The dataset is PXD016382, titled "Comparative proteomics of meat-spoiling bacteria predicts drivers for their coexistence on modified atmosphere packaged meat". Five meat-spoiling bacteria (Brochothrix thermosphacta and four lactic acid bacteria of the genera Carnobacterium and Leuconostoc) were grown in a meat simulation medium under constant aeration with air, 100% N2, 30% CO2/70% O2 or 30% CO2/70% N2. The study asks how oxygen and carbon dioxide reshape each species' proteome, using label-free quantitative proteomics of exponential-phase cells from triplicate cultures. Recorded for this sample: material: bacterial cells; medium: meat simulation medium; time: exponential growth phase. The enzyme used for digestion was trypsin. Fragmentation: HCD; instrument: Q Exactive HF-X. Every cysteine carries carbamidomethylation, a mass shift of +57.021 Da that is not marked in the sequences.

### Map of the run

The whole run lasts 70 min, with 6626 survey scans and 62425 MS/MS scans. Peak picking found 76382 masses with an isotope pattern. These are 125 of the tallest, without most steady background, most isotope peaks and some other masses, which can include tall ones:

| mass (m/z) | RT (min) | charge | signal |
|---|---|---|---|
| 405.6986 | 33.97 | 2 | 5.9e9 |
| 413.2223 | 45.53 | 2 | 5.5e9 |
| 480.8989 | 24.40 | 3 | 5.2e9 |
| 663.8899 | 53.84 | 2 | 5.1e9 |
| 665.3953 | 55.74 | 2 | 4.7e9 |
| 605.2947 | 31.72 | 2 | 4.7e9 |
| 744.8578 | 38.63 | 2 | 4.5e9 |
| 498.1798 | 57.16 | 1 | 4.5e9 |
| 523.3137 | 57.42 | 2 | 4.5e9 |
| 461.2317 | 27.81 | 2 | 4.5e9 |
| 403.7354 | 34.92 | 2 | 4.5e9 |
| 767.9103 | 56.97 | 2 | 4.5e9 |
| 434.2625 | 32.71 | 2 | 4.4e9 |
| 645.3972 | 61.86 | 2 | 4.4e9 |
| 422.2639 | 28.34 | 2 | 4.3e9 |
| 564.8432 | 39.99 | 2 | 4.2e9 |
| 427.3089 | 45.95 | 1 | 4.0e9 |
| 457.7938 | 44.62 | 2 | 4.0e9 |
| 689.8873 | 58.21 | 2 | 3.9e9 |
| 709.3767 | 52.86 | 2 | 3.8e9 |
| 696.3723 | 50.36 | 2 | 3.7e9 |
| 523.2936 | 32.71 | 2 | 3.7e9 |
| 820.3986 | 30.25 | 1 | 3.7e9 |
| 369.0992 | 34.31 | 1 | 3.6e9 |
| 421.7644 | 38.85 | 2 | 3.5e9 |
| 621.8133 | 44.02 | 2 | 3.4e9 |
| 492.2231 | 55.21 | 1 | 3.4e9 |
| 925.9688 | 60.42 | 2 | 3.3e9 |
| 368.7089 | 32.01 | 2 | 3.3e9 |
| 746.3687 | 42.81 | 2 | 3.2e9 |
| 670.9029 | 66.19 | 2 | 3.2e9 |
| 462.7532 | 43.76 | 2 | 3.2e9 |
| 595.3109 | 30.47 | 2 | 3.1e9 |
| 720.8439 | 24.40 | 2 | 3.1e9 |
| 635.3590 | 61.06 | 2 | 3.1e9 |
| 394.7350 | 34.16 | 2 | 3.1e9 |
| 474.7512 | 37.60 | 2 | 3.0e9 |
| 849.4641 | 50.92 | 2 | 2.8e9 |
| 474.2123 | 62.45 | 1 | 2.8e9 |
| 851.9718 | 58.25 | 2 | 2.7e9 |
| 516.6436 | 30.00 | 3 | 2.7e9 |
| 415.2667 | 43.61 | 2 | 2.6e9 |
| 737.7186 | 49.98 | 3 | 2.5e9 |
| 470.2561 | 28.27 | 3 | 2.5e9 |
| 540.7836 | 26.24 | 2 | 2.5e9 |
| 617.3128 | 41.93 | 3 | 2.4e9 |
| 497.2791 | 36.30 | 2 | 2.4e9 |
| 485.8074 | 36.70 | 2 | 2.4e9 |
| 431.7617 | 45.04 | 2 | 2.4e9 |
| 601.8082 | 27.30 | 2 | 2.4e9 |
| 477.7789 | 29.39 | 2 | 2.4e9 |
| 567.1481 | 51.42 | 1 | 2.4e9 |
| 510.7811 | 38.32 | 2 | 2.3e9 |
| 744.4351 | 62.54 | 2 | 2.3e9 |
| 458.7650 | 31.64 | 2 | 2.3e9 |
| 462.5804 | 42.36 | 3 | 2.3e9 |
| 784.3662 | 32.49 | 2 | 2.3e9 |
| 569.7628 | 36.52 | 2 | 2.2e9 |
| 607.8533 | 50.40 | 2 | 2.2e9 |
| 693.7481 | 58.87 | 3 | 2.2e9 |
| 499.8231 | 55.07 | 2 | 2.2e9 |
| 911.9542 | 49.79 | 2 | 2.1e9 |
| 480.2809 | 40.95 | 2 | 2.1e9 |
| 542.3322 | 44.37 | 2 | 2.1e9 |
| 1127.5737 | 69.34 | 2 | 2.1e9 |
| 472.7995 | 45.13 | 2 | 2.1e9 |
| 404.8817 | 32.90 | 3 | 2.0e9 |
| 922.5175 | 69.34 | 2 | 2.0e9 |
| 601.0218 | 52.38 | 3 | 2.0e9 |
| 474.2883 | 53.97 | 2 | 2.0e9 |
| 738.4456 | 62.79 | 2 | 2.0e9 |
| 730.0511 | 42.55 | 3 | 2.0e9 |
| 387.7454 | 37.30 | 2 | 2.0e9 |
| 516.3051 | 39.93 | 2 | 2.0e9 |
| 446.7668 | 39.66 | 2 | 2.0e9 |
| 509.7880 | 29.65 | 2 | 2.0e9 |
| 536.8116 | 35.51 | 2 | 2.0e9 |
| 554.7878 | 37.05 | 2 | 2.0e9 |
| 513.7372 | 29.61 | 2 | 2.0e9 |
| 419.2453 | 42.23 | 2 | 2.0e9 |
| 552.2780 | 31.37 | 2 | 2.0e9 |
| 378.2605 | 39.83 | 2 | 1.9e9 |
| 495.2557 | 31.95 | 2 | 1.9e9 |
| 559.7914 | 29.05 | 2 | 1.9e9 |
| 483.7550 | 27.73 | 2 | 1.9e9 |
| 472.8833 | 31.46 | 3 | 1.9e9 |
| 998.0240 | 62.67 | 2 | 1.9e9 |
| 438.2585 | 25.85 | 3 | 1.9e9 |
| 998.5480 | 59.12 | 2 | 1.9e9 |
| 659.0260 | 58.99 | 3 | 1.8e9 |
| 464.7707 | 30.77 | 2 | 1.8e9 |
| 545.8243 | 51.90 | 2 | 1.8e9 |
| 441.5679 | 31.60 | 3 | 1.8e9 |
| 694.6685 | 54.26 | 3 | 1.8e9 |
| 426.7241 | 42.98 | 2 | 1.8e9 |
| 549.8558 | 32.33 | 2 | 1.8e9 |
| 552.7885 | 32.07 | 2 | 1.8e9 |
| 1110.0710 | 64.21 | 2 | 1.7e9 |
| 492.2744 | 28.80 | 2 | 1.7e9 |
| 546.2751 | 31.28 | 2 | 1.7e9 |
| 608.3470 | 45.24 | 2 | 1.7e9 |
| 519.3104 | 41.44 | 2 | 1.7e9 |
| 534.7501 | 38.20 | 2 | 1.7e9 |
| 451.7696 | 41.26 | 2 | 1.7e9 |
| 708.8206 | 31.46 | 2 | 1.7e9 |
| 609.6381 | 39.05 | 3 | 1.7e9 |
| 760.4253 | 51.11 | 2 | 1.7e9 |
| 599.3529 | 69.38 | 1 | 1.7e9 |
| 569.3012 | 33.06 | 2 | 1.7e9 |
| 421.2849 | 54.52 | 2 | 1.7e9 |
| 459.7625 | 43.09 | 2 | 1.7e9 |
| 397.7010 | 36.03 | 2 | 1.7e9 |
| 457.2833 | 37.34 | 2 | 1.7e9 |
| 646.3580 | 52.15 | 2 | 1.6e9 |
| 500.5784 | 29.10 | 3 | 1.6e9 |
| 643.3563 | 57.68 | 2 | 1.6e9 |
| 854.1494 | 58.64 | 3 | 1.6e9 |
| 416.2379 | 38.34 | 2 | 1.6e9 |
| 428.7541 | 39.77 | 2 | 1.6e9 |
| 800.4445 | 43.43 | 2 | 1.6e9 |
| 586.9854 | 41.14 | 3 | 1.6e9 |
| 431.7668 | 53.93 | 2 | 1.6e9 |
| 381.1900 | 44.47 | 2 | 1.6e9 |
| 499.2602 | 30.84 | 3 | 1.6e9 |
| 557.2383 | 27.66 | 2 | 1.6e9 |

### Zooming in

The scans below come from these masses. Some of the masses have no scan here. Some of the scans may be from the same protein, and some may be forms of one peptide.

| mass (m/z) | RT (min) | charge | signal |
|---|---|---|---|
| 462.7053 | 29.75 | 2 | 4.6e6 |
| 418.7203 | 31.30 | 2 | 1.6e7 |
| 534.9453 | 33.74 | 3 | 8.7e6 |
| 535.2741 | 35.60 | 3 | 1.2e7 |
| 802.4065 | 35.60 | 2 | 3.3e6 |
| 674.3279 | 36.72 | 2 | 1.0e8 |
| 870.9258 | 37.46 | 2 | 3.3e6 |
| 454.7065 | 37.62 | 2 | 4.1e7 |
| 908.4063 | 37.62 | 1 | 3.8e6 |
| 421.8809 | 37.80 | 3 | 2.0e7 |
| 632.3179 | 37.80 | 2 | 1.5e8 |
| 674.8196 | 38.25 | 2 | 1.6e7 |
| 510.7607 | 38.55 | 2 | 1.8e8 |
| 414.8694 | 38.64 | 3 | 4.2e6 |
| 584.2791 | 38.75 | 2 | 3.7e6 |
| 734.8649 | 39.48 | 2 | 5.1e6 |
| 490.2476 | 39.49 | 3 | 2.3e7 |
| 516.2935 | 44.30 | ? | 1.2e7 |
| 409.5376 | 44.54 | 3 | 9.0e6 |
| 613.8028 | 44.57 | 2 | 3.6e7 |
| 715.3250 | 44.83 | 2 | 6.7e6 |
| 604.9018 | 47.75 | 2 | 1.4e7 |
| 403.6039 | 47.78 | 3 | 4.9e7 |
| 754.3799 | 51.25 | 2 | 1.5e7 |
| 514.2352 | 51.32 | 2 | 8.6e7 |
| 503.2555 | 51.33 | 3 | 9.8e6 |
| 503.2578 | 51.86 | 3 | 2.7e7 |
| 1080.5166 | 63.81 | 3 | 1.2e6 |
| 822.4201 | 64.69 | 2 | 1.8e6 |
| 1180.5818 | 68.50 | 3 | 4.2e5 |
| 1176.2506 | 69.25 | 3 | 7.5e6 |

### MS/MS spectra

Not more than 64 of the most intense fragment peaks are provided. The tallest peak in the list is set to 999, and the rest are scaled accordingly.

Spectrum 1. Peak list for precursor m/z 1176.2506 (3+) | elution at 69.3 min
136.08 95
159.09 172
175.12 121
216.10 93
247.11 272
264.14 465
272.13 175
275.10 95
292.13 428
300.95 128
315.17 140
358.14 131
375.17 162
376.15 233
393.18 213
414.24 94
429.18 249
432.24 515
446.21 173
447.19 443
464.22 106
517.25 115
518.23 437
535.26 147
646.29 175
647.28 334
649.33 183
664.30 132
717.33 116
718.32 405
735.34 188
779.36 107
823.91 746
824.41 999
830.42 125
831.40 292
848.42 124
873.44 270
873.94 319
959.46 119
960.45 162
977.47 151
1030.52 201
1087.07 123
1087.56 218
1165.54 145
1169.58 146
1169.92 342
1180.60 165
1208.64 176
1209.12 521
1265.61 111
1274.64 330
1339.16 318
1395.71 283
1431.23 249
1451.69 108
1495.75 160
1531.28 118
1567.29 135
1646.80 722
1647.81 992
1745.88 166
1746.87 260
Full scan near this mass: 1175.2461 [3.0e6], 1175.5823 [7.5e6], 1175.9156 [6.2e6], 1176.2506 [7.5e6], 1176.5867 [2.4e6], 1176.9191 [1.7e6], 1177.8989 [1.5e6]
ID: QYTAAEALEMGWIN(+0.98)TVVPVADVEKETMDWAR at M+2
P(correct): 90%
Annotation: [(175.12, "y1"), (432.24, "y3"), (779.36, "y6"), (1646.80, "y14"), (823.91, "y14²⁺"), (1745.88, "y15"), (873.44, "y15²⁺"), (1087.56, "y19²⁺"), (1180.60, "y20²⁺"), (1274.64, "y22²⁺"), (1339.16, "y23²⁺"), (1495.75, "y26²⁺"), (292.13, "b2"), (393.18, "b3"), (464.22, "b4"), (535.26, "b5"), (664.30, "b6"), (735.34, "b7"), (848.42, "b8"), (977.47, "b9"), (1165.54, "b11"), (1265.61, "y22-H2O²⁺"), (275.10, "b2-NH3"), (375.17, "b3-H2O"), (376.15, "b3-NH3"), (446.21, "b4-H2O"), (447.19, "b4-NH3"), (517.25, "b5-H2O"), (518.23, "b5-NH3"), (646.29, "b6-H2O"), (647.28, "b6-NH3"), (717.33, "b7-H2O"), (718.32, "b7-NH3"), (830.42, "b8-H2O"), (831.40, "b8-NH3"), (959.46, "b9-H2O"), (264.14, "a2"), (1169.58, "parent-H2O³⁺"), (272.13, "internal-AAE"), (136.08, "Imm-Y"), (159.09, "Imm-W"), (824.41, "y14²⁺ 13C"), (873.94, "y15²⁺ 13C"), (1169.92, "parent-H2O³⁺ 13C"), (1647.81, "y14 13C"), (1746.87, "y15 13C")]

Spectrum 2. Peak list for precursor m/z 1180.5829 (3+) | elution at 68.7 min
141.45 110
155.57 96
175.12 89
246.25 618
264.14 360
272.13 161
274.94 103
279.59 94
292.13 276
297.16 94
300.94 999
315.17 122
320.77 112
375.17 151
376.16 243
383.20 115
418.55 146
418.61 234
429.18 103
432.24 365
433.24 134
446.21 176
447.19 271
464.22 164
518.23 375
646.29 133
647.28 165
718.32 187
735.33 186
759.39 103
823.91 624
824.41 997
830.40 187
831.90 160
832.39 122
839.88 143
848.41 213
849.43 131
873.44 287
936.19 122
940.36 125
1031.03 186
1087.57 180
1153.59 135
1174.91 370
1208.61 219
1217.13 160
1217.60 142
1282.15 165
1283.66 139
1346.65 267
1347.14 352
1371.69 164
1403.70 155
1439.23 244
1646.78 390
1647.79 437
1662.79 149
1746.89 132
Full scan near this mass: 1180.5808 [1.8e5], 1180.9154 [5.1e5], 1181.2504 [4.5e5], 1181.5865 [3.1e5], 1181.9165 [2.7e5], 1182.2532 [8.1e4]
ID: QYTAAEALEM(+15.99)GWINTVVPVADVEKETMDWAR
P(correct): 90%
Annotation: [(175.12, "y1"), (432.24, "y3"), (1646.78, "y14"), (823.91, "y14²⁺"), (873.44, "y15²⁺"), (1208.61, "y21²⁺"), (1282.15, "y22²⁺"), (1346.65, "y23²⁺"), (292.13, "b2"), (464.22, "b4"), (735.33, "b7"), (848.41, "b8"), (1647.79, "b29²⁺"), (375.17, "b3-H2O"), (376.16, "b3-NH3"), (446.21, "b4-H2O"), (447.19, "b4-NH3"), (518.23, "b5-NH3"), (646.29, "b6-H2O"), (647.28, "b6-NH3"), (718.32, "b7-NH3"), (830.40, "b8-H2O"), (264.14, "a2"), (1174.91, "parent-NH3³⁺"), (272.13, "internal-AAE"), (297.16, "internal-NTV-H2O"), (315.17, "internal-NTV"), (383.20, "internal-PVAD"), (824.41, "y14²⁺ 13C")]

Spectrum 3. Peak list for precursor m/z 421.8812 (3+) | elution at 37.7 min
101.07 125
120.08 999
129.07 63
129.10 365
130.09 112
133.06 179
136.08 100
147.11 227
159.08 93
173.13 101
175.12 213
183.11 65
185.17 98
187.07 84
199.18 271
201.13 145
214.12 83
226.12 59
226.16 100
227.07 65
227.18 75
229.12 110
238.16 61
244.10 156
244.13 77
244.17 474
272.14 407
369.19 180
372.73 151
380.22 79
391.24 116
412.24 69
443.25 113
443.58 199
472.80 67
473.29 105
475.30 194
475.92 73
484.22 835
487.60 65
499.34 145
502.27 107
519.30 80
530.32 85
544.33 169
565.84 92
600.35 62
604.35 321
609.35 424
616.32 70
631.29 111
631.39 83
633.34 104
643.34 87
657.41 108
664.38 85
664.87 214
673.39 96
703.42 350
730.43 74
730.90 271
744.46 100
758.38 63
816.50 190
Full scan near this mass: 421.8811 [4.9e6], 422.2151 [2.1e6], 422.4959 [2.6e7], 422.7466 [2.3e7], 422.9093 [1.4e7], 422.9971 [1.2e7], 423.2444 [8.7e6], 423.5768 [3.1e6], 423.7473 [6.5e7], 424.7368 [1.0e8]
ID: RDPDFNQFPK
P(correct): 99%
Annotation: [(147.11, "y1"), (244.17, "y2"), (391.24, "y3"), (519.30, "y4"), (633.34, "y5"), (272.14, "b2"), (369.19, "b3"), (484.22, "b4"), (631.29, "b5"), (129.10, "y1-H2O"), (130.09, "y1-NH3"), (226.16, "y2-H2O"), (502.27, "y4-NH3"), (616.32, "y5-NH3"), (101.07, "Imm-Q"), (120.08, "Imm-F")]

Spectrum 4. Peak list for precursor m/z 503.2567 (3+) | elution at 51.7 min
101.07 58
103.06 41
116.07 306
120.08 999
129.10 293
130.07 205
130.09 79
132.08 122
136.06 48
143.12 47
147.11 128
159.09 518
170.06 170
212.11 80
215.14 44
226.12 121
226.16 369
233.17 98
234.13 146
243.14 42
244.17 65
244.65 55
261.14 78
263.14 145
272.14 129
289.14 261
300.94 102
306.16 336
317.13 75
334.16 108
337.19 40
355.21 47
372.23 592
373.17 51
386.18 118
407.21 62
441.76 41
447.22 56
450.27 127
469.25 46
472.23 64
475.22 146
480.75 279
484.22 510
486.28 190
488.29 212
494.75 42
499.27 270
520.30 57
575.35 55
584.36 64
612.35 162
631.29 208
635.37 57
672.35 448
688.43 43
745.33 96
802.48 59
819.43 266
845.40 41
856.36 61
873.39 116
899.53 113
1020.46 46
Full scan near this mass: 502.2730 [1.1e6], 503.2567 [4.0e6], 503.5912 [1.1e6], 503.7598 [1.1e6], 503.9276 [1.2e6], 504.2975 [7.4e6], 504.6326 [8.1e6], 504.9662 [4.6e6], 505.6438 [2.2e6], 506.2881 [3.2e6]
Compared with scan 3, this peptide measures about 244.13 Da heavier. The peaks in common include that scan's b2, b4 and b5. Shifted by that mass: scan 3's y2 to 488.29 (y4 here), y3 to 635.37 (y5 here).
ID: RDPDFNQFPKFP
P(correct): 99%
Annotation: [(116.07, "y1"), (263.14, "y2"), (488.29, "y4"), (244.65, "y4²⁺"), (635.37, "y5"), (272.14, "b2"), (484.22, "b4"), (631.29, "b5"), (745.33, "b6"), (373.17, "b6²⁺"), (873.39, "b7"), (1020.46, "b8"), (856.36, "b7-NH3"), (845.40, "a7"), (101.07, "Imm-Q"), (120.08, "Imm-F")]

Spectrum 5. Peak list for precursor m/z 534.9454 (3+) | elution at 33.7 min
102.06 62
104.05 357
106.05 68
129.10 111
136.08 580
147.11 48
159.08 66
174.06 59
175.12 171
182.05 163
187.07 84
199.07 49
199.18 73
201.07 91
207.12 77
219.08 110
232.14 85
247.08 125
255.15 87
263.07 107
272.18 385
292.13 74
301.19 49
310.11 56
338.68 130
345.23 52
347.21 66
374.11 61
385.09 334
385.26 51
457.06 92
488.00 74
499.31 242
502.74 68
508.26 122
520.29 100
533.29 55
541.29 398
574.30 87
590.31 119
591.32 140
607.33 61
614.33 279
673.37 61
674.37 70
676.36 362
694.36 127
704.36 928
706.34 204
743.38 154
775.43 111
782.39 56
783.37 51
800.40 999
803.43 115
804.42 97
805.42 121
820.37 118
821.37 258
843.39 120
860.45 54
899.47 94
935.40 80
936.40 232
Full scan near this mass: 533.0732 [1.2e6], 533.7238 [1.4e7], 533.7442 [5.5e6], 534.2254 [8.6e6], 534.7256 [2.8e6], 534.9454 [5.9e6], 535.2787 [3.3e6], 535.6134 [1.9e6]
ID: VRGNGGYVGEDNIPR
P(correct): 99%
Annotation: [(175.12, "y1"), (272.18, "y2"), (385.26, "y3"), (499.31, "y4"), (614.33, "y5"), (743.38, "y6"), (800.40, "y7"), (899.47, "y8"), (541.29, "b6"), (704.36, "b7"), (803.43, "b8"), (860.45, "b9"), (255.15, "y2-NH3"), (782.39, "y7-H2O"), (783.37, "y7-NH3"), (706.34, "b14-NH3²⁺"), (676.36, "a7"), (775.43, "a8"), (159.08, "internal-GE-CO"), (187.07, "internal-GE"), (102.06, "Imm-E"), (136.08, "Imm-Y")]

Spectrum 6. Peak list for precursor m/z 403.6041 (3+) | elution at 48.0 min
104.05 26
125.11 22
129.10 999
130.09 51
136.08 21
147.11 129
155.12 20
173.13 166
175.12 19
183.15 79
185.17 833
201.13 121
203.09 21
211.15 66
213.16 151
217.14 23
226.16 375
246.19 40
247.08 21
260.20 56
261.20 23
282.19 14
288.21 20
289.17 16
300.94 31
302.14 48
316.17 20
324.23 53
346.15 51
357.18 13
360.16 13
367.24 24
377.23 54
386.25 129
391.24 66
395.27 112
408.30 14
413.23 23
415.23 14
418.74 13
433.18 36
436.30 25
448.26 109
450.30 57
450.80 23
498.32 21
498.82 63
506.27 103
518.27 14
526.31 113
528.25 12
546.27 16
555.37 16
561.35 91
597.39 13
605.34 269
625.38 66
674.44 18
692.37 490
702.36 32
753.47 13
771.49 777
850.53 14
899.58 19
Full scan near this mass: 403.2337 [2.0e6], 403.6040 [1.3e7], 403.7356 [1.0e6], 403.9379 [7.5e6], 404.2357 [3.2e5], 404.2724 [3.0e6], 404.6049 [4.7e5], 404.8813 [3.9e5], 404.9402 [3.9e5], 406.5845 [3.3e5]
ID: VIPKPIIAMVK
P(correct): 99%
Annotation: [(147.11, "y1"), (246.19, "y2"), (377.23, "y3"), (448.26, "y4"), (561.35, "y5"), (771.49, "y7"), (386.25, "y7²⁺"), (899.58, "y8"), (450.30, "y8²⁺"), (498.82, "y9²⁺"), (555.37, "y10²⁺"), (213.16, "b2"), (129.10, "y1-H2O"), (130.09, "y1-NH3"), (211.15, "b4-NH3²⁺"), (185.17, "a2"), (316.17, "internal-IAM"), (324.23, "internal-PII"), (395.27, "internal-PIIA"), (436.30, "internal-IPKP"), (526.31, "internal-PIIAM"), (625.38, "internal-PIIAMV"), (104.05, "Imm-M")]

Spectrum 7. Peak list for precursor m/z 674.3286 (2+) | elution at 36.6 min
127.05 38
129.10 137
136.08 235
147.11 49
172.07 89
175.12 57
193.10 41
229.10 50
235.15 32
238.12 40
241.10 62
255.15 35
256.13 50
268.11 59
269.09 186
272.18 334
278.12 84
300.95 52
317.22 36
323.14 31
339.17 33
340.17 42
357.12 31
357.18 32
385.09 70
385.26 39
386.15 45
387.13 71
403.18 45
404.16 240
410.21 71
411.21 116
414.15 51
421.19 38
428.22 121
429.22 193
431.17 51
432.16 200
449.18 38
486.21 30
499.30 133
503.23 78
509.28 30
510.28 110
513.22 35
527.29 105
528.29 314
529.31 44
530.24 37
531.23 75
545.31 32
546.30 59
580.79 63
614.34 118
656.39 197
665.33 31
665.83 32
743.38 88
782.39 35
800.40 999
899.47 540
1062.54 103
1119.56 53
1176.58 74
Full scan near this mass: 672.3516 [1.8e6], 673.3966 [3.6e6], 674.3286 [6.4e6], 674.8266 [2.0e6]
Compared with scan 5, the neutral mass is about 255.17 Da lighter. The peaks in common include that scan's y1, y2, y3, y4, y5, y6, y7 and y8. Shifted by that mass: that scan's b7 to 449.18 (b5 here).
ID: GNGGYVGEDNIPR
P(correct): 99%
Annotation: [(175.12, "y1"), (272.18, "y2"), (385.26, "y3"), (499.30, "y4"), (614.34, "y5"), (743.38, "y6"), (800.40, "y7"), (899.47, "y8"), (1062.54, "y9"), (1119.56, "y10"), (1176.58, "y11"), (172.07, "b2"), (229.10, "b3"), (449.18, "b5"), (255.15, "y2-NH3"), (782.39, "y7-H2O"), (268.11, "b4-H2O"), (269.09, "b4-NH3"), (431.17, "b5-H2O"), (432.16, "b5-NH3"), (531.23, "b6-NH3"), (421.19, "a5"), (665.33, "parent-H2O²⁺"), (278.12, "internal-GGY"), (136.08, "Imm-Y"), (665.83, "parent-H2O²⁺ 13C")]

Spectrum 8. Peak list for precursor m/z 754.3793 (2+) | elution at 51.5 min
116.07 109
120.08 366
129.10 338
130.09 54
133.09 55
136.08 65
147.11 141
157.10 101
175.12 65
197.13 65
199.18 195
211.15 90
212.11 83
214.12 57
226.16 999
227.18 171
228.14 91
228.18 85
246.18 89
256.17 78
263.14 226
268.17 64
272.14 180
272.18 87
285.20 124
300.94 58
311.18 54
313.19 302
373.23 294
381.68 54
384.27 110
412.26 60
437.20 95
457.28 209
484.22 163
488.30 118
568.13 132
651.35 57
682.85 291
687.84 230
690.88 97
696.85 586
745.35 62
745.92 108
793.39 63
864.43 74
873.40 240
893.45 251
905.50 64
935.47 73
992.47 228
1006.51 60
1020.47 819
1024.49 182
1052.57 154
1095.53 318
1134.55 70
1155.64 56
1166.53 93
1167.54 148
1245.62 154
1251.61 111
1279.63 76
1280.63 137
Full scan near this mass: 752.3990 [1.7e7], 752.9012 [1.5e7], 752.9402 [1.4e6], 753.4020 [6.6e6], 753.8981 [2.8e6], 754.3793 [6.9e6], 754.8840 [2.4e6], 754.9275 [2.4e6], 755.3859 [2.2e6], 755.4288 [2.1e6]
The same neutral mass as scan 4, in a different charge state and at about the same time. Shared peaks include scan 4's b2, b4, b7, b8, y1, y2 and y4.
ID: RDPDFNQFPKFP
P(correct): 98%
Annotation: [(116.07, "y1"), (263.14, "y2"), (488.30, "y4"), (272.14, "b2"), (484.22, "b4"), (873.40, "b7"), (437.20, "b7²⁺"), (1020.47, "b8"), (1245.62, "b10"), (696.85, "b11²⁺"), (373.23, "y3-H2O"), (687.84, "b11-H2O²⁺"), (992.47, "a8"), (120.08, "Imm-F")]
Probably co-isolated: VGVGVAMGNAFEEVK (2+), giving y1 147.11, b2 157.10, y2 246.18, b3 256.17, b4 313.19, b5 412.26, y8 893.45, y9 1024.49, y10 1095.53, y12 1251.61

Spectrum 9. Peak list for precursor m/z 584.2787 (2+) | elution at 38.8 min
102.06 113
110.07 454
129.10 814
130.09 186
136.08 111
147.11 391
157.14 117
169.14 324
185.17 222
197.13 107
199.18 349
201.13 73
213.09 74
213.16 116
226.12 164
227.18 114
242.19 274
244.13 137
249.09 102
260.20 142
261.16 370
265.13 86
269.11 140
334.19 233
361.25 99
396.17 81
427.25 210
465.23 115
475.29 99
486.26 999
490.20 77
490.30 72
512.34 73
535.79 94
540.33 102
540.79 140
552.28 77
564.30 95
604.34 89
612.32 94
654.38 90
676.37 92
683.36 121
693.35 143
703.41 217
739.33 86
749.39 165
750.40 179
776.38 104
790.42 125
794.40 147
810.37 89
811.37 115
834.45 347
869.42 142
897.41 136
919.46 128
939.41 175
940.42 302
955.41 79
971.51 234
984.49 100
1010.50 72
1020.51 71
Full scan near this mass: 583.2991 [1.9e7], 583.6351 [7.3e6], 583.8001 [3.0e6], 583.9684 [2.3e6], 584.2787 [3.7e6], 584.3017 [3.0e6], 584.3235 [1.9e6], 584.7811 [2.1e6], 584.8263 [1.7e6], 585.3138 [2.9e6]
ID: M(+15.99)TENWETIK
P(correct): 90%
Annotation: [(147.11, "y1"), (260.20, "y2"), (361.25, "y3"), (490.30, "y4"), (676.37, "y5"), (790.42, "y6"), (919.46, "y7"), (1020.51, "y8"), (249.09, "b2"), (129.10, "y1-H2O"), (130.09, "y1-NH3"), (242.19, "y2-H2O"), (552.28, "parent-CH4SO²⁺"), (102.06, "Imm-E")]

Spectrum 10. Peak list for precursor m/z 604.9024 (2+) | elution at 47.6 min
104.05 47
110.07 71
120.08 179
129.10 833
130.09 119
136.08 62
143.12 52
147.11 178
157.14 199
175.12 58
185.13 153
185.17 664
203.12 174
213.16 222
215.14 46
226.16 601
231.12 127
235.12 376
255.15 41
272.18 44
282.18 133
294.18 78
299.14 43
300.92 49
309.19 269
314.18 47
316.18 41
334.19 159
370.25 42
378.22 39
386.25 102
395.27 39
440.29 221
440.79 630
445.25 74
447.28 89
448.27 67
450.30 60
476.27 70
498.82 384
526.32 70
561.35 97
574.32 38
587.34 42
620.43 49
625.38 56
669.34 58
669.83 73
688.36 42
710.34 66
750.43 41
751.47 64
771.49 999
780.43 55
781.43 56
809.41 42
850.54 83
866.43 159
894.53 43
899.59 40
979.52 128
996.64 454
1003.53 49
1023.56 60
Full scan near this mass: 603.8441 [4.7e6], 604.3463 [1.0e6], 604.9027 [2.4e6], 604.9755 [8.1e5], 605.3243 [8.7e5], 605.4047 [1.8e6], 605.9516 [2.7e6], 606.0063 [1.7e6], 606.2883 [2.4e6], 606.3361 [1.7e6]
The same neutral mass as scan 6, at another charge and at about the same time. Recurring here: scan 6's y1, y4, y5, y7, y7²⁺, y8, y8²⁺ and y9²⁺.
ID: VIPKPIIAMVK
P(correct): 98%
Annotation: [(147.11, "y1"), (448.27, "y4"), (561.35, "y5"), (771.49, "y7"), (386.25, "y7²⁺"), (899.59, "y8"), (450.30, "y8²⁺"), (996.64, "y9"), (498.82, "y9²⁺"), (213.16, "b2"), (129.10, "y1-H2O"), (130.09, "y1-NH3"), (185.17, "a2"), (316.18, "internal-IAM"), (395.27, "internal-PIIA"), (526.32, "internal-PIIAM"), (620.43, "internal-PKPIIA"), (625.38, "internal-PIIAMV"), (104.05, "Imm-M")]

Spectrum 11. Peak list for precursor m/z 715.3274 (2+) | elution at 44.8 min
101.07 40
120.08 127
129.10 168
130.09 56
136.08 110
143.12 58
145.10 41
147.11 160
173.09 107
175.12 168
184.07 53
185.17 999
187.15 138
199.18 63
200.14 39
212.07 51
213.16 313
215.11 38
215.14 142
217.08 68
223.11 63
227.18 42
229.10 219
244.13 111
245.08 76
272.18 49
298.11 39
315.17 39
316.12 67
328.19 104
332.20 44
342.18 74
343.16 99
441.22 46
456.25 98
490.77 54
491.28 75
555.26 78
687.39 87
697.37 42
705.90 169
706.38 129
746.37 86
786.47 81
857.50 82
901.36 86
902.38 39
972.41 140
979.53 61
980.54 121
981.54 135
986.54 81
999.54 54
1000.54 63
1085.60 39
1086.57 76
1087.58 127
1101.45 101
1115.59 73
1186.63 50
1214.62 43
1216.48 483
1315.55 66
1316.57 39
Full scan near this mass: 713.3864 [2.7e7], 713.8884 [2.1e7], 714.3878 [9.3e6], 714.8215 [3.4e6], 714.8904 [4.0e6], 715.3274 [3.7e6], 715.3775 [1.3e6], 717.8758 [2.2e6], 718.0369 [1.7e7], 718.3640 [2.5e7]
ID: unidentified

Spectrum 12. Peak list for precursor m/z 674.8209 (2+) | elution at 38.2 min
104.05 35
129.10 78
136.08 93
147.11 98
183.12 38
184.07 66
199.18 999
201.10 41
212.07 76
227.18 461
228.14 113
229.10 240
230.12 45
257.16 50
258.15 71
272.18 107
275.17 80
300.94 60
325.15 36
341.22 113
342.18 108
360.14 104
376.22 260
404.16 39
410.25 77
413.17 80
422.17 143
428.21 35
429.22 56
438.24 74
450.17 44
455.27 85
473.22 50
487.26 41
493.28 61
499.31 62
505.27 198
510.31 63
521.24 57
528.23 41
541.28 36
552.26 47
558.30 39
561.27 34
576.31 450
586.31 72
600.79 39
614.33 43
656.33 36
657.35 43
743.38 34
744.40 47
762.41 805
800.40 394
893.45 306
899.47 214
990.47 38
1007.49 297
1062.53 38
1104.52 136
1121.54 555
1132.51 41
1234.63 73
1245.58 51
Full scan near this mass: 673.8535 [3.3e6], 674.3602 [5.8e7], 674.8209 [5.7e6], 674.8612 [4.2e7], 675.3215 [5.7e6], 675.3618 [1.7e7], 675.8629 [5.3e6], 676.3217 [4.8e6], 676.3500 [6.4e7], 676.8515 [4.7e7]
Against scan 7, the neutral mass is about 0.98 Da heavier. Shared peaks include scan 7's y2, y4, y5, y6, y7, y8 and y9. Shifted by that mass: that scan's b5 to 450.17.
ID: GN(+0.98)GGYVGEDNIPR
P(correct): 80%
Lower-ranked matches: none of these (20%)
Annotation: [(272.18, "y2"), (499.31, "y4"), (614.33, "y5"), (743.38, "y6"), (800.40, "y7"), (899.47, "y8"), (1062.53, "y9"), (450.17, "b5"), (212.07, "b3-H2O"), (422.17, "a5"), (136.08, "Imm-Y")]

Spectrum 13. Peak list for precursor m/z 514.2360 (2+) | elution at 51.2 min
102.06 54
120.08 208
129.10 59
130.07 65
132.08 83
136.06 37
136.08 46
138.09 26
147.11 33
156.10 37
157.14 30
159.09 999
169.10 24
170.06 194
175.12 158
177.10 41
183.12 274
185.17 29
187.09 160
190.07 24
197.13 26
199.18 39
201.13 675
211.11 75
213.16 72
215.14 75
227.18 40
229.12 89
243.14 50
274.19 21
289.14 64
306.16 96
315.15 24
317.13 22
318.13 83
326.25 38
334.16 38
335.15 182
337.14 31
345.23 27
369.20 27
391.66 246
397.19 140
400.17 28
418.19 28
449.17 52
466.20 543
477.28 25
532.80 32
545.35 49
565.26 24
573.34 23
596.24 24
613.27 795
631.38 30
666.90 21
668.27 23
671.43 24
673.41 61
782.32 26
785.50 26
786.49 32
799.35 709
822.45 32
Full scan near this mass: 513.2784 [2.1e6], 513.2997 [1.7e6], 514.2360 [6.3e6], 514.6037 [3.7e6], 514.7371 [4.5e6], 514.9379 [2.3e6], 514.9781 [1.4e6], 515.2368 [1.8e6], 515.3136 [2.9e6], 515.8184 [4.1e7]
ID: EVWFMCR
P(correct): 99%
Annotation: [(175.12, "y1"), (335.15, "y2"), (466.20, "y3"), (613.27, "y4"), (799.35, "y5"), (400.17, "y5²⁺"), (229.12, "b2"), (318.13, "y2-NH3"), (449.17, "y3-NH3"), (596.24, "y4-NH3"), (782.32, "y5-NH3"), (391.66, "y5-NH3²⁺"), (211.11, "b2-H2O"), (397.19, "b3-H2O"), (102.06, "a1"), (201.13, "a2"), (306.16, "internal-WF-CO"), (334.16, "internal-WF"), (120.08, "Imm-F"), (159.09, "Imm-W")]

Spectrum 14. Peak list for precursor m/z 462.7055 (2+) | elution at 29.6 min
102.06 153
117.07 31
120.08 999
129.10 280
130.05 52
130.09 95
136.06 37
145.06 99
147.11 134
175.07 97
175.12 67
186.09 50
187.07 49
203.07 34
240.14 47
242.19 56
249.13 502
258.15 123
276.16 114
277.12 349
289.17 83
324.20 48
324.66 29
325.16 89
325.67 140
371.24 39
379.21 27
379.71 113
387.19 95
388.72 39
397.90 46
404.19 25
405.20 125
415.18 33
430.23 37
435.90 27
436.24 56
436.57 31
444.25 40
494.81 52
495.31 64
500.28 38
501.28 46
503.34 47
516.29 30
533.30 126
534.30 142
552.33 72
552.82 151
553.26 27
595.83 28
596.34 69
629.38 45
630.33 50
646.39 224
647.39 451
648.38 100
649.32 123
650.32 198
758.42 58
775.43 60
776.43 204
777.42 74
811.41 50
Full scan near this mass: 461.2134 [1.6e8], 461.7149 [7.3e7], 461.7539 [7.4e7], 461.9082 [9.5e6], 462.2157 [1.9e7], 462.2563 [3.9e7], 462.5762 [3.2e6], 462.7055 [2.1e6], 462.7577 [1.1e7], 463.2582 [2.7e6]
ID: ETM(+15.99)DWAR
P(correct): 60%
Lower-ranked matches: none of these (40%)
Annotation: [(175.12, "y1"), (102.06, "a1")]

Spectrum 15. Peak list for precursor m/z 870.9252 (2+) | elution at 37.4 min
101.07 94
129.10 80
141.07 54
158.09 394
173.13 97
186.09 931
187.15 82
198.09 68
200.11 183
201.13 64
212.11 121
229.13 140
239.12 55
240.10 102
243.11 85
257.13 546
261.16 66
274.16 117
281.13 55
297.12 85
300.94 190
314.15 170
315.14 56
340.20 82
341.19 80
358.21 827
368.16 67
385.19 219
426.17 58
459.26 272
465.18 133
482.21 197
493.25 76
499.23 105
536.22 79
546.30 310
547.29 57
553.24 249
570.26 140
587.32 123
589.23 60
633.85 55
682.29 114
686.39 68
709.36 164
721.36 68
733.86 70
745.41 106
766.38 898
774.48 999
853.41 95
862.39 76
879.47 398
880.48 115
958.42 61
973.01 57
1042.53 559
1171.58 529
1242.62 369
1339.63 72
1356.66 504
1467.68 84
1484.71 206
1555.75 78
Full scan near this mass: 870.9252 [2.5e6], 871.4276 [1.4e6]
ID: NAAQNAEYIGYSTPNK
P(correct): 99%
Annotation: [(261.16, "y2"), (358.21, "y3"), (459.26, "y4"), (546.30, "y5"), (709.36, "y6"), (766.38, "y7"), (879.47, "y8"), (1042.53, "y9"), (1171.58, "y10"), (1242.62, "y11"), (1356.66, "y12"), (1484.71, "y13"), (1555.75, "y14"), (186.09, "b2"), (257.13, "b3"), (385.19, "b4"), (499.23, "b5"), (570.26, "b6"), (129.10, "y1-H2O"), (340.20, "y3-H2O"), (341.19, "y3-NH3"), (1339.63, "y12-NH3"), (1467.68, "y13-NH3"), (733.86, "y13-H2O²⁺"), (239.12, "b3-H2O"), (240.10, "b3-NH3"), (368.16, "b4-NH3"), (482.21, "b5-NH3"), (553.24, "b6-NH3"), (682.29, "b7-NH3"), (158.09, "a2"), (229.13, "a3"), (200.11, "internal-AQ"), (212.11, "internal-PN"), (243.11, "internal-QN"), (297.12, "internal-NAE-H2O"), (314.15, "internal-AQN"), (315.14, "internal-NAE"), (101.07, "Imm-Q")]

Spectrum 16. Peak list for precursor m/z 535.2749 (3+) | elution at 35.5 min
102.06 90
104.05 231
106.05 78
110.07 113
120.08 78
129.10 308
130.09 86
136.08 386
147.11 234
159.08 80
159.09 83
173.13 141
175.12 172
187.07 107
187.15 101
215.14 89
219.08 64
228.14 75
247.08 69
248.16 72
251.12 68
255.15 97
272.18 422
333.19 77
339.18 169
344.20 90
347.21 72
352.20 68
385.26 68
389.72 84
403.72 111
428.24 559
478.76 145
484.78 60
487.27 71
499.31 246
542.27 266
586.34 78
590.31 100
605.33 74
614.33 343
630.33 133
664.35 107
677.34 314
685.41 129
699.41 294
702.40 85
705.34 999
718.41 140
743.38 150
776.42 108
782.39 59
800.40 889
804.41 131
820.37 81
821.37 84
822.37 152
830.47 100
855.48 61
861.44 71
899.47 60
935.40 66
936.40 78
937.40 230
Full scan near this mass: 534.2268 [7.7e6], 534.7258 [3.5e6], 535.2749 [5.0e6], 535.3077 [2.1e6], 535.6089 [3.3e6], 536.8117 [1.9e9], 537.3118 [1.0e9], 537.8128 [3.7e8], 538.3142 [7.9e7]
Against scan 5, this peptide measures about 0.99 Da heavier. Recurring here: that scan's y1, y2, y3, y4, y5, y6, y7 and y8. Shifted by that mass: scan 5's b6 to 542.27, b7 to 705.34, b8 to 804.41, b9 to 861.44.
ID: VRGN(+0.98)GGYVGEDNIPR
P(correct): 95%
Annotation: [(175.12, "y1"), (272.18, "y2"), (385.26, "y3"), (499.31, "y4"), (614.33, "y5"), (743.38, "y6"), (800.40, "y7"), (899.47, "y8"), (542.27, "b6"), (705.34, "b7"), (804.41, "b8"), (861.44, "b9"), (255.15, "y2-NH3"), (782.39, "y7-H2O"), (120.08, "b2-NH3²⁺"), (677.34, "a7"), (776.42, "a8"), (159.08, "internal-GE-CO"), (187.07, "internal-GE"), (228.14, "internal-NI"), (102.06, "Imm-E"), (136.08, "Imm-Y")]

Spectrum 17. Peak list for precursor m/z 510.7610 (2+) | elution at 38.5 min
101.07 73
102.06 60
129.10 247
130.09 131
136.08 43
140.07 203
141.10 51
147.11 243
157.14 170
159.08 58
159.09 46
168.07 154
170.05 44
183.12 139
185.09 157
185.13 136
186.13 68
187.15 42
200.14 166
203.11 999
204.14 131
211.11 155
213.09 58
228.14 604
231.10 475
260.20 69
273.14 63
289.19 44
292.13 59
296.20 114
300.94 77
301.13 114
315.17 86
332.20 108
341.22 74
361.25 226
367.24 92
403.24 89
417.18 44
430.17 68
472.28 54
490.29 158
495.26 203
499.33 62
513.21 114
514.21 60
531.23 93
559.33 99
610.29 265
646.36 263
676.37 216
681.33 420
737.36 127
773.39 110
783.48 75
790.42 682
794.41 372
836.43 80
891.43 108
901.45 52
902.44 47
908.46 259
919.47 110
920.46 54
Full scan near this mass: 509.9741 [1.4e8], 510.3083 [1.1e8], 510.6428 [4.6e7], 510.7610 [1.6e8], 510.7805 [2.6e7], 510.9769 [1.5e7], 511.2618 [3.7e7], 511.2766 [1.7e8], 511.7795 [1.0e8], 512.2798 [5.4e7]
Compared with scan 9, this peptide measures about 147.04 Da lighter. Recurring here: that scan's y1, y2, y3, y4, y5, y6 and y7.
ID: TENWETIK
P(correct): 99%
Annotation: [(147.11, "y1"), (260.20, "y2"), (361.25, "y3"), (490.29, "y4"), (676.37, "y5"), (790.42, "y6"), (919.47, "y7"), (231.10, "b2"), (531.23, "b4"), (129.10, "y1-H2O"), (130.09, "y1-NH3"), (472.28, "y4-H2O"), (773.39, "y6-NH3"), (901.45, "y7-H2O"), (902.44, "y7-NH3"), (213.09, "b2-H2O"), (513.21, "b4-H2O"), (203.11, "a2"), (417.18, "internal-WET"), (102.06, "Imm-E"), (159.09, "Imm-W")]

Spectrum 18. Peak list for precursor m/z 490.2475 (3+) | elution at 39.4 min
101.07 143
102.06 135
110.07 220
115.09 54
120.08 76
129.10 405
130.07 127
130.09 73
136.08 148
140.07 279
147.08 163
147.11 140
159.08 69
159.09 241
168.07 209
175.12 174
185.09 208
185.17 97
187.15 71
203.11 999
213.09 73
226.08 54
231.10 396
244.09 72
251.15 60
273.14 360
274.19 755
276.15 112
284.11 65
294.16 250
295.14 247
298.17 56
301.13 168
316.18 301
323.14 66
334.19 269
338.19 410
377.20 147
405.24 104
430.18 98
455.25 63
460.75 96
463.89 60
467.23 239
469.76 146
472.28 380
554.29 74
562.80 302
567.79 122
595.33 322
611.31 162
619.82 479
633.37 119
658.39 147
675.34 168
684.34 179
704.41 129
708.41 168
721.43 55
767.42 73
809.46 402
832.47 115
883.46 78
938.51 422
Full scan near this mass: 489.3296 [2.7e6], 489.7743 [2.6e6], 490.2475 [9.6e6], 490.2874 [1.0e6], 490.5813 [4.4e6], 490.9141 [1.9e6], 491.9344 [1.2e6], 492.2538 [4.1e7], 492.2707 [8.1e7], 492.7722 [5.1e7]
Relative to scan 17, this peptide measures about 448.21 Da heavier. Shared peaks include that scan's b2. Moved by the same mass: scan 17's y1 to 595.33 (y4 here), y2 to 708.41 (y5 here), y3 to 809.46 (y6 here), y4 to 938.51 (y7 here).
ID: TENWETIKEYR
P(correct): 99%
Annotation: [(175.12, "y1"), (338.19, "y2"), (467.23, "y3"), (595.33, "y4"), (298.17, "y4²⁺"), (708.41, "y5"), (809.46, "y6"), (405.24, "y6²⁺"), (938.51, "y7"), (469.76, "y7²⁺"), (562.80, "y8²⁺"), (619.82, "y9²⁺"), (684.34, "y10²⁺"), (231.10, "b2"), (460.75, "y7-H2O²⁺"), (554.29, "y8-NH3²⁺"), (611.31, "y9-NH3²⁺"), (675.34, "y10-H2O²⁺"), (213.09, "b2-H2O"), (203.11, "a2"), (226.08, "internal-EN-H2O"), (244.09, "internal-EN"), (273.14, "internal-NW-CO"), (301.13, "internal-NW"), (430.18, "internal-ENW"), (472.28, "internal-ETIK"), (102.06, "Imm-E"), (136.08, "Imm-Y"), (159.09, "Imm-W")]

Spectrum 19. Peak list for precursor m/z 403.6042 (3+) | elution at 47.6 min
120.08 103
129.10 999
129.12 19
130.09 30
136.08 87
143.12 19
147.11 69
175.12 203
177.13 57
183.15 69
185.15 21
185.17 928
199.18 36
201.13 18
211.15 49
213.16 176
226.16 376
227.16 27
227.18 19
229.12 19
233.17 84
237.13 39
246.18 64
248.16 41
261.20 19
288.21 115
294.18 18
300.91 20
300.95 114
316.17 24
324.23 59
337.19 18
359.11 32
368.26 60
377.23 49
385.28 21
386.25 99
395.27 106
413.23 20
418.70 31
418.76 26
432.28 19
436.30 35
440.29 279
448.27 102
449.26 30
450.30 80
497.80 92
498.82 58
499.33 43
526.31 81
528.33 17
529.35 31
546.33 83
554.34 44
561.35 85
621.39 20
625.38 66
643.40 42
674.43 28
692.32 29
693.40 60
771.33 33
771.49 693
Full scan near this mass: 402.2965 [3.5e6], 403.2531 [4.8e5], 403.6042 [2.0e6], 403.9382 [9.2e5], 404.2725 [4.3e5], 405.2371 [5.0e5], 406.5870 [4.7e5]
Same precursor as scan 6 and at about the same time. The peaks in common include scan 6's y2, y3, y4, y5, y7, y7²⁺, y8²⁺ and y9²⁺.
ID: VIPKPIIAMVK
P(correct): 99%
Annotation: [(147.11, "y1"), (246.18, "y2"), (377.23, "y3"), (448.27, "y4"), (561.35, "y5"), (674.43, "y6"), (771.49, "y7"), (386.25, "y7²⁺"), (450.30, "y8²⁺"), (498.82, "y9²⁺"), (213.16, "b2"), (129.10, "y1-H2O"), (130.09, "y1-NH3"), (211.15, "b4-NH3²⁺"), (185.17, "a2"), (316.17, "internal-IAM"), (324.23, "internal-PII"), (395.27, "internal-PIIA"), (436.30, "internal-IPKP"), (526.31, "internal-PIIAM"), (625.38, "internal-PIIAMV")]

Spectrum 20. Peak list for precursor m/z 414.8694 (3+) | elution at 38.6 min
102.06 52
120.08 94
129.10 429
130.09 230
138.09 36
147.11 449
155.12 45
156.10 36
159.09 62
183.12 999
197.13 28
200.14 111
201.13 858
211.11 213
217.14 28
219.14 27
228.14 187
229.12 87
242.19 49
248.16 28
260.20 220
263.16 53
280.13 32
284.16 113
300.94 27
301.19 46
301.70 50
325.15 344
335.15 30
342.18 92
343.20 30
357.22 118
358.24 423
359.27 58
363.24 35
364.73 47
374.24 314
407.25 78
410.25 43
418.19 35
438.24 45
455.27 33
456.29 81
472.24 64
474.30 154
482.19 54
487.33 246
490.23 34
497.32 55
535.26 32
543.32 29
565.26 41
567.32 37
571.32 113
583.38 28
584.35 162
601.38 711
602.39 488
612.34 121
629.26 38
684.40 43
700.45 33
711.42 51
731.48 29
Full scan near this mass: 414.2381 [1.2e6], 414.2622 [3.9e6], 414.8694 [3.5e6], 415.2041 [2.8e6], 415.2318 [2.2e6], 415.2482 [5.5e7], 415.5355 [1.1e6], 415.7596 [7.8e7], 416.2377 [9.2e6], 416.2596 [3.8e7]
ID: AKEVWFM(+15.99)CR
P(correct): 90%
Annotation: [(335.15, "y2"), (482.19, "y3"), (629.26, "y4"), (200.14, "b2"), (565.26, "y4-CH4SO"), (183.12, "b2-NH3"), (410.25, "b4-H2O"), (301.19, "a3"), (120.08, "Imm-F"), (159.09, "Imm-W")]

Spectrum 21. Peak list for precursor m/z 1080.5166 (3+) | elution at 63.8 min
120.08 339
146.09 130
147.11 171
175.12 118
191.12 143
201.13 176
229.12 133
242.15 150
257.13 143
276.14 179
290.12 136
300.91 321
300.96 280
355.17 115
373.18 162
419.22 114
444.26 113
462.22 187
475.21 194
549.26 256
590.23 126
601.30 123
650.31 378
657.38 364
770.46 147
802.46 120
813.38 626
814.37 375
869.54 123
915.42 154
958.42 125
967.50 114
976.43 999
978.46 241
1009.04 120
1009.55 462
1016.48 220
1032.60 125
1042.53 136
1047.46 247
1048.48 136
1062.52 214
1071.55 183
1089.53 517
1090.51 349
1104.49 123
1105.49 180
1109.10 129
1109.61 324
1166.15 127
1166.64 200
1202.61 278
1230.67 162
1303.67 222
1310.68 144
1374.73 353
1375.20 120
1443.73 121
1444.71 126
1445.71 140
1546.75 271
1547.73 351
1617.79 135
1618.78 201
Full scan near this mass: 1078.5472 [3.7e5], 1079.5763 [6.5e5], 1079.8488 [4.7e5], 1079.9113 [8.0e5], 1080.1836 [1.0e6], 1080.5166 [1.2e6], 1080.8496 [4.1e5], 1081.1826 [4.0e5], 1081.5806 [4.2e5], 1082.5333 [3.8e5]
ID: AAM(+15.99)NADTDGLAGLQQFAGDATLLYYTSDEAK at M+2
P(correct): 85%
Lower-ranked matches: none of these (15%)
Annotation: [(147.11, "y1"), (462.22, "y4"), (549.26, "y5"), (650.31, "y6"), (813.38, "y7"), (976.43, "y8"), (1089.53, "y9"), (1202.61, "y10"), (1303.67, "y11"), (1546.75, "y14"), (1617.79, "y15"), (290.12, "b3"), (475.21, "b5"), (590.23, "b6"), (1047.46, "b11"), (1104.49, "b12"), (201.13, "y2-NH3"), (958.42, "y8-H2O"), (242.15, "internal-GLA"), (276.14, "internal-FAG"), (120.08, "Imm-F"), (1105.49, "b12 13C"), (1618.78, "y15 13C")]

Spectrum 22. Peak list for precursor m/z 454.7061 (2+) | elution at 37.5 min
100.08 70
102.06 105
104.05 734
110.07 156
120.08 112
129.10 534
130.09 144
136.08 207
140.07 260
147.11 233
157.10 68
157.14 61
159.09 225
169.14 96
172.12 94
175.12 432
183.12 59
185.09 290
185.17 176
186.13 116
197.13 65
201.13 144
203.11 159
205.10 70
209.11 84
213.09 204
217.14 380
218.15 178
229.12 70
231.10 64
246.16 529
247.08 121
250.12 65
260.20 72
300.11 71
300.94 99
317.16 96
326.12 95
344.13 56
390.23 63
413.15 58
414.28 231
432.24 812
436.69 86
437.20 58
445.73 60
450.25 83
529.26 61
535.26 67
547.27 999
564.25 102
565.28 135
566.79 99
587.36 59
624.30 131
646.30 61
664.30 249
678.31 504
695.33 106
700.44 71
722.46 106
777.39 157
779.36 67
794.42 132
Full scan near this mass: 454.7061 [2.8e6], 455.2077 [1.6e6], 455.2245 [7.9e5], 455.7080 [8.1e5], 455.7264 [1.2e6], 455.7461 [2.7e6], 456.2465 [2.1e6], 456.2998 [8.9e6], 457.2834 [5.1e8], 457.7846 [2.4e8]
ID: ETMDWAR
P(correct): 99%
Annotation: [(175.12, "y1"), (246.16, "y2"), (432.24, "y3"), (547.27, "y4"), (678.31, "y5"), (779.36, "y6"), (231.10, "b2"), (529.26, "y4-H2O"), (213.09, "b2-H2O"), (344.13, "b3-H2O"), (102.06, "a1"), (203.11, "a2"), (247.08, "internal-MD"), (104.05, "Imm-M"), (159.09, "Imm-W")]

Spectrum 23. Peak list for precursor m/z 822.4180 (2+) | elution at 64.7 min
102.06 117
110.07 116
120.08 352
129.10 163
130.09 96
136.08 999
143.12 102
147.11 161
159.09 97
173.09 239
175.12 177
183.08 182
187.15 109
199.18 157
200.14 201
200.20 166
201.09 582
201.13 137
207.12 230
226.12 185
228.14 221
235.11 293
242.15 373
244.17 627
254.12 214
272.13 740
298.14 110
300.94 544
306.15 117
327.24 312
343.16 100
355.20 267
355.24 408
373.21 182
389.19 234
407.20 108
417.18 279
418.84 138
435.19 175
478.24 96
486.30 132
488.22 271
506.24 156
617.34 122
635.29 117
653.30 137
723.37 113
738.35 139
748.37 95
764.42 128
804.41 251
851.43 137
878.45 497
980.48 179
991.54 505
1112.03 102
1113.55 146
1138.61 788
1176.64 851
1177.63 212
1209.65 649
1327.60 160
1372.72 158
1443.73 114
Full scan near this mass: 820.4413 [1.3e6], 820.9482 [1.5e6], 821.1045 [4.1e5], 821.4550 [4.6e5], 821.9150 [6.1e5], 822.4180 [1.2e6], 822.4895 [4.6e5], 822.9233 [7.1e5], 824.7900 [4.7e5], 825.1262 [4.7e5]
ID: EAAYAFINFMLEPK
P(correct): 90%
Annotation: [(147.11, "y1"), (244.17, "y2"), (373.21, "y3"), (486.30, "y4"), (617.34, "y5"), (764.42, "y6"), (878.45, "y7"), (991.54, "y8"), (1138.61, "y9"), (1209.65, "y10"), (1372.72, "y11"), (201.09, "b2"), (272.13, "b3"), (435.19, "b4"), (653.30, "b6"), (129.10, "y1-H2O"), (130.09, "y1-NH3"), (355.20, "y3-H2O"), (183.08, "b2-H2O"), (254.12, "b3-H2O"), (417.18, "b4-H2O"), (488.22, "b5-H2O"), (635.29, "b6-H2O"), (102.06, "a1"), (173.09, "a2"), (407.20, "a4"), (200.14, "internal-IN-CO"), (207.12, "internal-AY-CO"), (228.14, "internal-IN"), (235.11, "internal-AY"), (306.15, "internal-AAY"), (120.08, "Imm-F"), (136.08, "Imm-Y")]

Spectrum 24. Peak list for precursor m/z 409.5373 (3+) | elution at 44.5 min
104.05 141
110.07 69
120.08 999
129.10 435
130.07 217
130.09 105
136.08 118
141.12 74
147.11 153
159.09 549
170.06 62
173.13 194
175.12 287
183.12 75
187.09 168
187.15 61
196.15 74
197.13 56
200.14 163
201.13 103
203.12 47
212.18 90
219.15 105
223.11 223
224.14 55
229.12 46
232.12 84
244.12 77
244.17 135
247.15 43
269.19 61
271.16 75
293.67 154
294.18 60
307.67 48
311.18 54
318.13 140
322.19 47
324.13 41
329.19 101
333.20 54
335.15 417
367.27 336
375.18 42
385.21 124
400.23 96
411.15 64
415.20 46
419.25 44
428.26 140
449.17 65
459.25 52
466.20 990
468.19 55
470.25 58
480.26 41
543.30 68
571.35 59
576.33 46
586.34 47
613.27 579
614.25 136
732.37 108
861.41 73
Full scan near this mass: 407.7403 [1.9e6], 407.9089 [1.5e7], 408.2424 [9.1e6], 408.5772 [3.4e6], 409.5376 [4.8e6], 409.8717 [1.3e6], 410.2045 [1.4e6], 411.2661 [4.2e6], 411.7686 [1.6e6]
Relative to scan 20, the neutral mass is about 16.00 Da lighter. The peaks in common include that scan's b2 and y2. Moved by the same mass: scan 20's y3 to 466.20, y4 to 613.27.
ID: AKEVWFMCR
P(correct): 99%
Annotation: [(175.12, "y1"), (335.15, "y2"), (466.20, "y3"), (613.27, "y4"), (200.14, "b2"), (329.19, "b3"), (428.26, "b4"), (307.67, "b5²⁺"), (318.13, "y2-NH3"), (449.17, "y3-NH3"), (183.12, "b2-NH3"), (311.18, "b3-H2O"), (201.13, "internal-EV-CO"), (229.12, "internal-EV"), (415.20, "internal-EVW"), (543.30, "internal-KEVW"), (104.05, "Imm-M"), (120.08, "Imm-F"), (159.09, "Imm-W")]

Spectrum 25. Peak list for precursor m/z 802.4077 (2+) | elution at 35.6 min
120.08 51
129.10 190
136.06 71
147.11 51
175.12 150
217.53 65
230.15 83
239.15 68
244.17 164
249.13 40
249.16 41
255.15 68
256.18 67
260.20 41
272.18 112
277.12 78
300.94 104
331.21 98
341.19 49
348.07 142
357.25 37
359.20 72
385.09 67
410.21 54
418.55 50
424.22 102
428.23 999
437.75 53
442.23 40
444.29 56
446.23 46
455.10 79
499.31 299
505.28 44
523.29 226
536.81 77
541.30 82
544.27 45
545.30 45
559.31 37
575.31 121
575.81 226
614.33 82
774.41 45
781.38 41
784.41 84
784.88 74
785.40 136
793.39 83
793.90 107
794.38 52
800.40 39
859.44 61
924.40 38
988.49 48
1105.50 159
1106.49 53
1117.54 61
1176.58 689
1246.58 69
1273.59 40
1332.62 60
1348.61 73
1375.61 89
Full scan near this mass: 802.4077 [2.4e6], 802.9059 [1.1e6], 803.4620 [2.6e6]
Same neutral mass as scan 16, at another charge and at about the same time. Recurring here: scan 16's y1, y2, y4, y5 and y7.
ID: VRGN(+0.98)GGYVGEDNIPR
P(correct): 99%
Annotation: [(175.12, "y1"), (272.18, "y2"), (499.31, "y4"), (614.33, "y5"), (800.40, "y7"), (1176.58, "y11"), (1348.61, "y13"), (256.18, "b2"), (428.23, "b4"), (1105.50, "b11"), (1332.62, "b13"), (255.15, "y2-NH3"), (1273.59, "y12-H2O"), (239.15, "b2-NH3"), (793.39, "parent-H2O²⁺"), (793.90, "parent-NH3²⁺")]

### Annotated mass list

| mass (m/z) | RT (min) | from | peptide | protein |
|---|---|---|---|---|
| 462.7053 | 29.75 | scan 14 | ETM(+15.99)DWAR (uncertain) | menB, if the peptide is right |
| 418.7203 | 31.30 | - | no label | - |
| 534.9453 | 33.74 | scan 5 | VRGNGGYVGEDNIPR | menB |
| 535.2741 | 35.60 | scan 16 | VRGN(+0.98)GGYVGEDNIPR | menB |
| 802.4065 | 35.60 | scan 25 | VRGN(+0.98)GGYVGEDNIPR | menB |
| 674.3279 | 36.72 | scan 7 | GNGGYVGEDNIPR | menB |
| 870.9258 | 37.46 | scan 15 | NAAQNAEYIGYSTPNK | ABC transporter substrate-binding protein (A0AAW9JQC4) |
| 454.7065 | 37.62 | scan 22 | ETMDWAR | menB |
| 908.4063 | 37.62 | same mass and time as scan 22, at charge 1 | ETMDWAR | menB |
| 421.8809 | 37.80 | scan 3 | RDPDFNQFPK | menB |
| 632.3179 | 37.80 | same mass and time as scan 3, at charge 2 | RDPDFNQFPK | menB |
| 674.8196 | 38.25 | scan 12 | GN(+0.98)GGYVGEDNIPR (uncertain) | menB, if the peptide is right |
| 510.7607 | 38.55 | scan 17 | TENWETIK | menB |
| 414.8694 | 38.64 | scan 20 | AKEVWFM(+15.99)CR | menB |
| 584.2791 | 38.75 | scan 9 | M(+15.99)TENWETIK | menB |
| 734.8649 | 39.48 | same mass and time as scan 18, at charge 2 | TENWETIKEYR | menB |
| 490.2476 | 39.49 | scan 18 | TENWETIKEYR | menB |
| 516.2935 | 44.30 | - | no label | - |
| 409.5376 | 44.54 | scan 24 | AKEVWFMCR | menB |
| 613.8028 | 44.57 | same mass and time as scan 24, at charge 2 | AKEVWFMCR | menB |
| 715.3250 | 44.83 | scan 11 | no label | - |
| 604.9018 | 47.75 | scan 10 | VIPKPIIAMVK | menB |
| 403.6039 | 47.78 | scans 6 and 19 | VIPKPIIAMVK | menB |
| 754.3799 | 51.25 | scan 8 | RDPDFNQFPKFP | menB |
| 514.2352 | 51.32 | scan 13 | EVWFMCR | menB |
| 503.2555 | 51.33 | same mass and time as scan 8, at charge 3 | RDPDFNQFPKFP | menB |
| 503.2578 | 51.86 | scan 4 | RDPDFNQFPKFP | menB |
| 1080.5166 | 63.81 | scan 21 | AAM(+15.99)NADTDGLAGLQQFAGDATLLYYTSDEAK at M+2 | menB |
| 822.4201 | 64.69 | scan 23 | EAAYAFINFMLEPK | ABC transporter substrate-binding protein (A0AAW9JQC4) |
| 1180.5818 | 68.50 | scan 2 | QYTAAEALEM(+15.99)GWINTVVPVADVEKETMDWAR | menB |
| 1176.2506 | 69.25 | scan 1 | QYTAAEALEMGWIN(+0.98)TVVPVADVEKETMDWAR at M+2 | menB |

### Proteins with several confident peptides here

- Scans 1, 2, 3, 4, 5, 6, 7, 8, 9, 10, 13, 16, 17, 18, 19, 20, 21, 22, 24 and 25: 13 peptides of 1,4-dihydroxy-2-naphthoyl-CoA synthase (menB, A0AAW9K414). These scans cover residues 2-13, 79-93, 105-115, 168-207, 222-252 and 262-273 of its 273 residues. Scans 12 and 14 may belong here too.
- Scans 15 and 23: 2 peptides of ABC transporter substrate-binding protein (RAK27_03820, A0AAW9JQC4). These scans cover residues 276-305 of its 357 residues.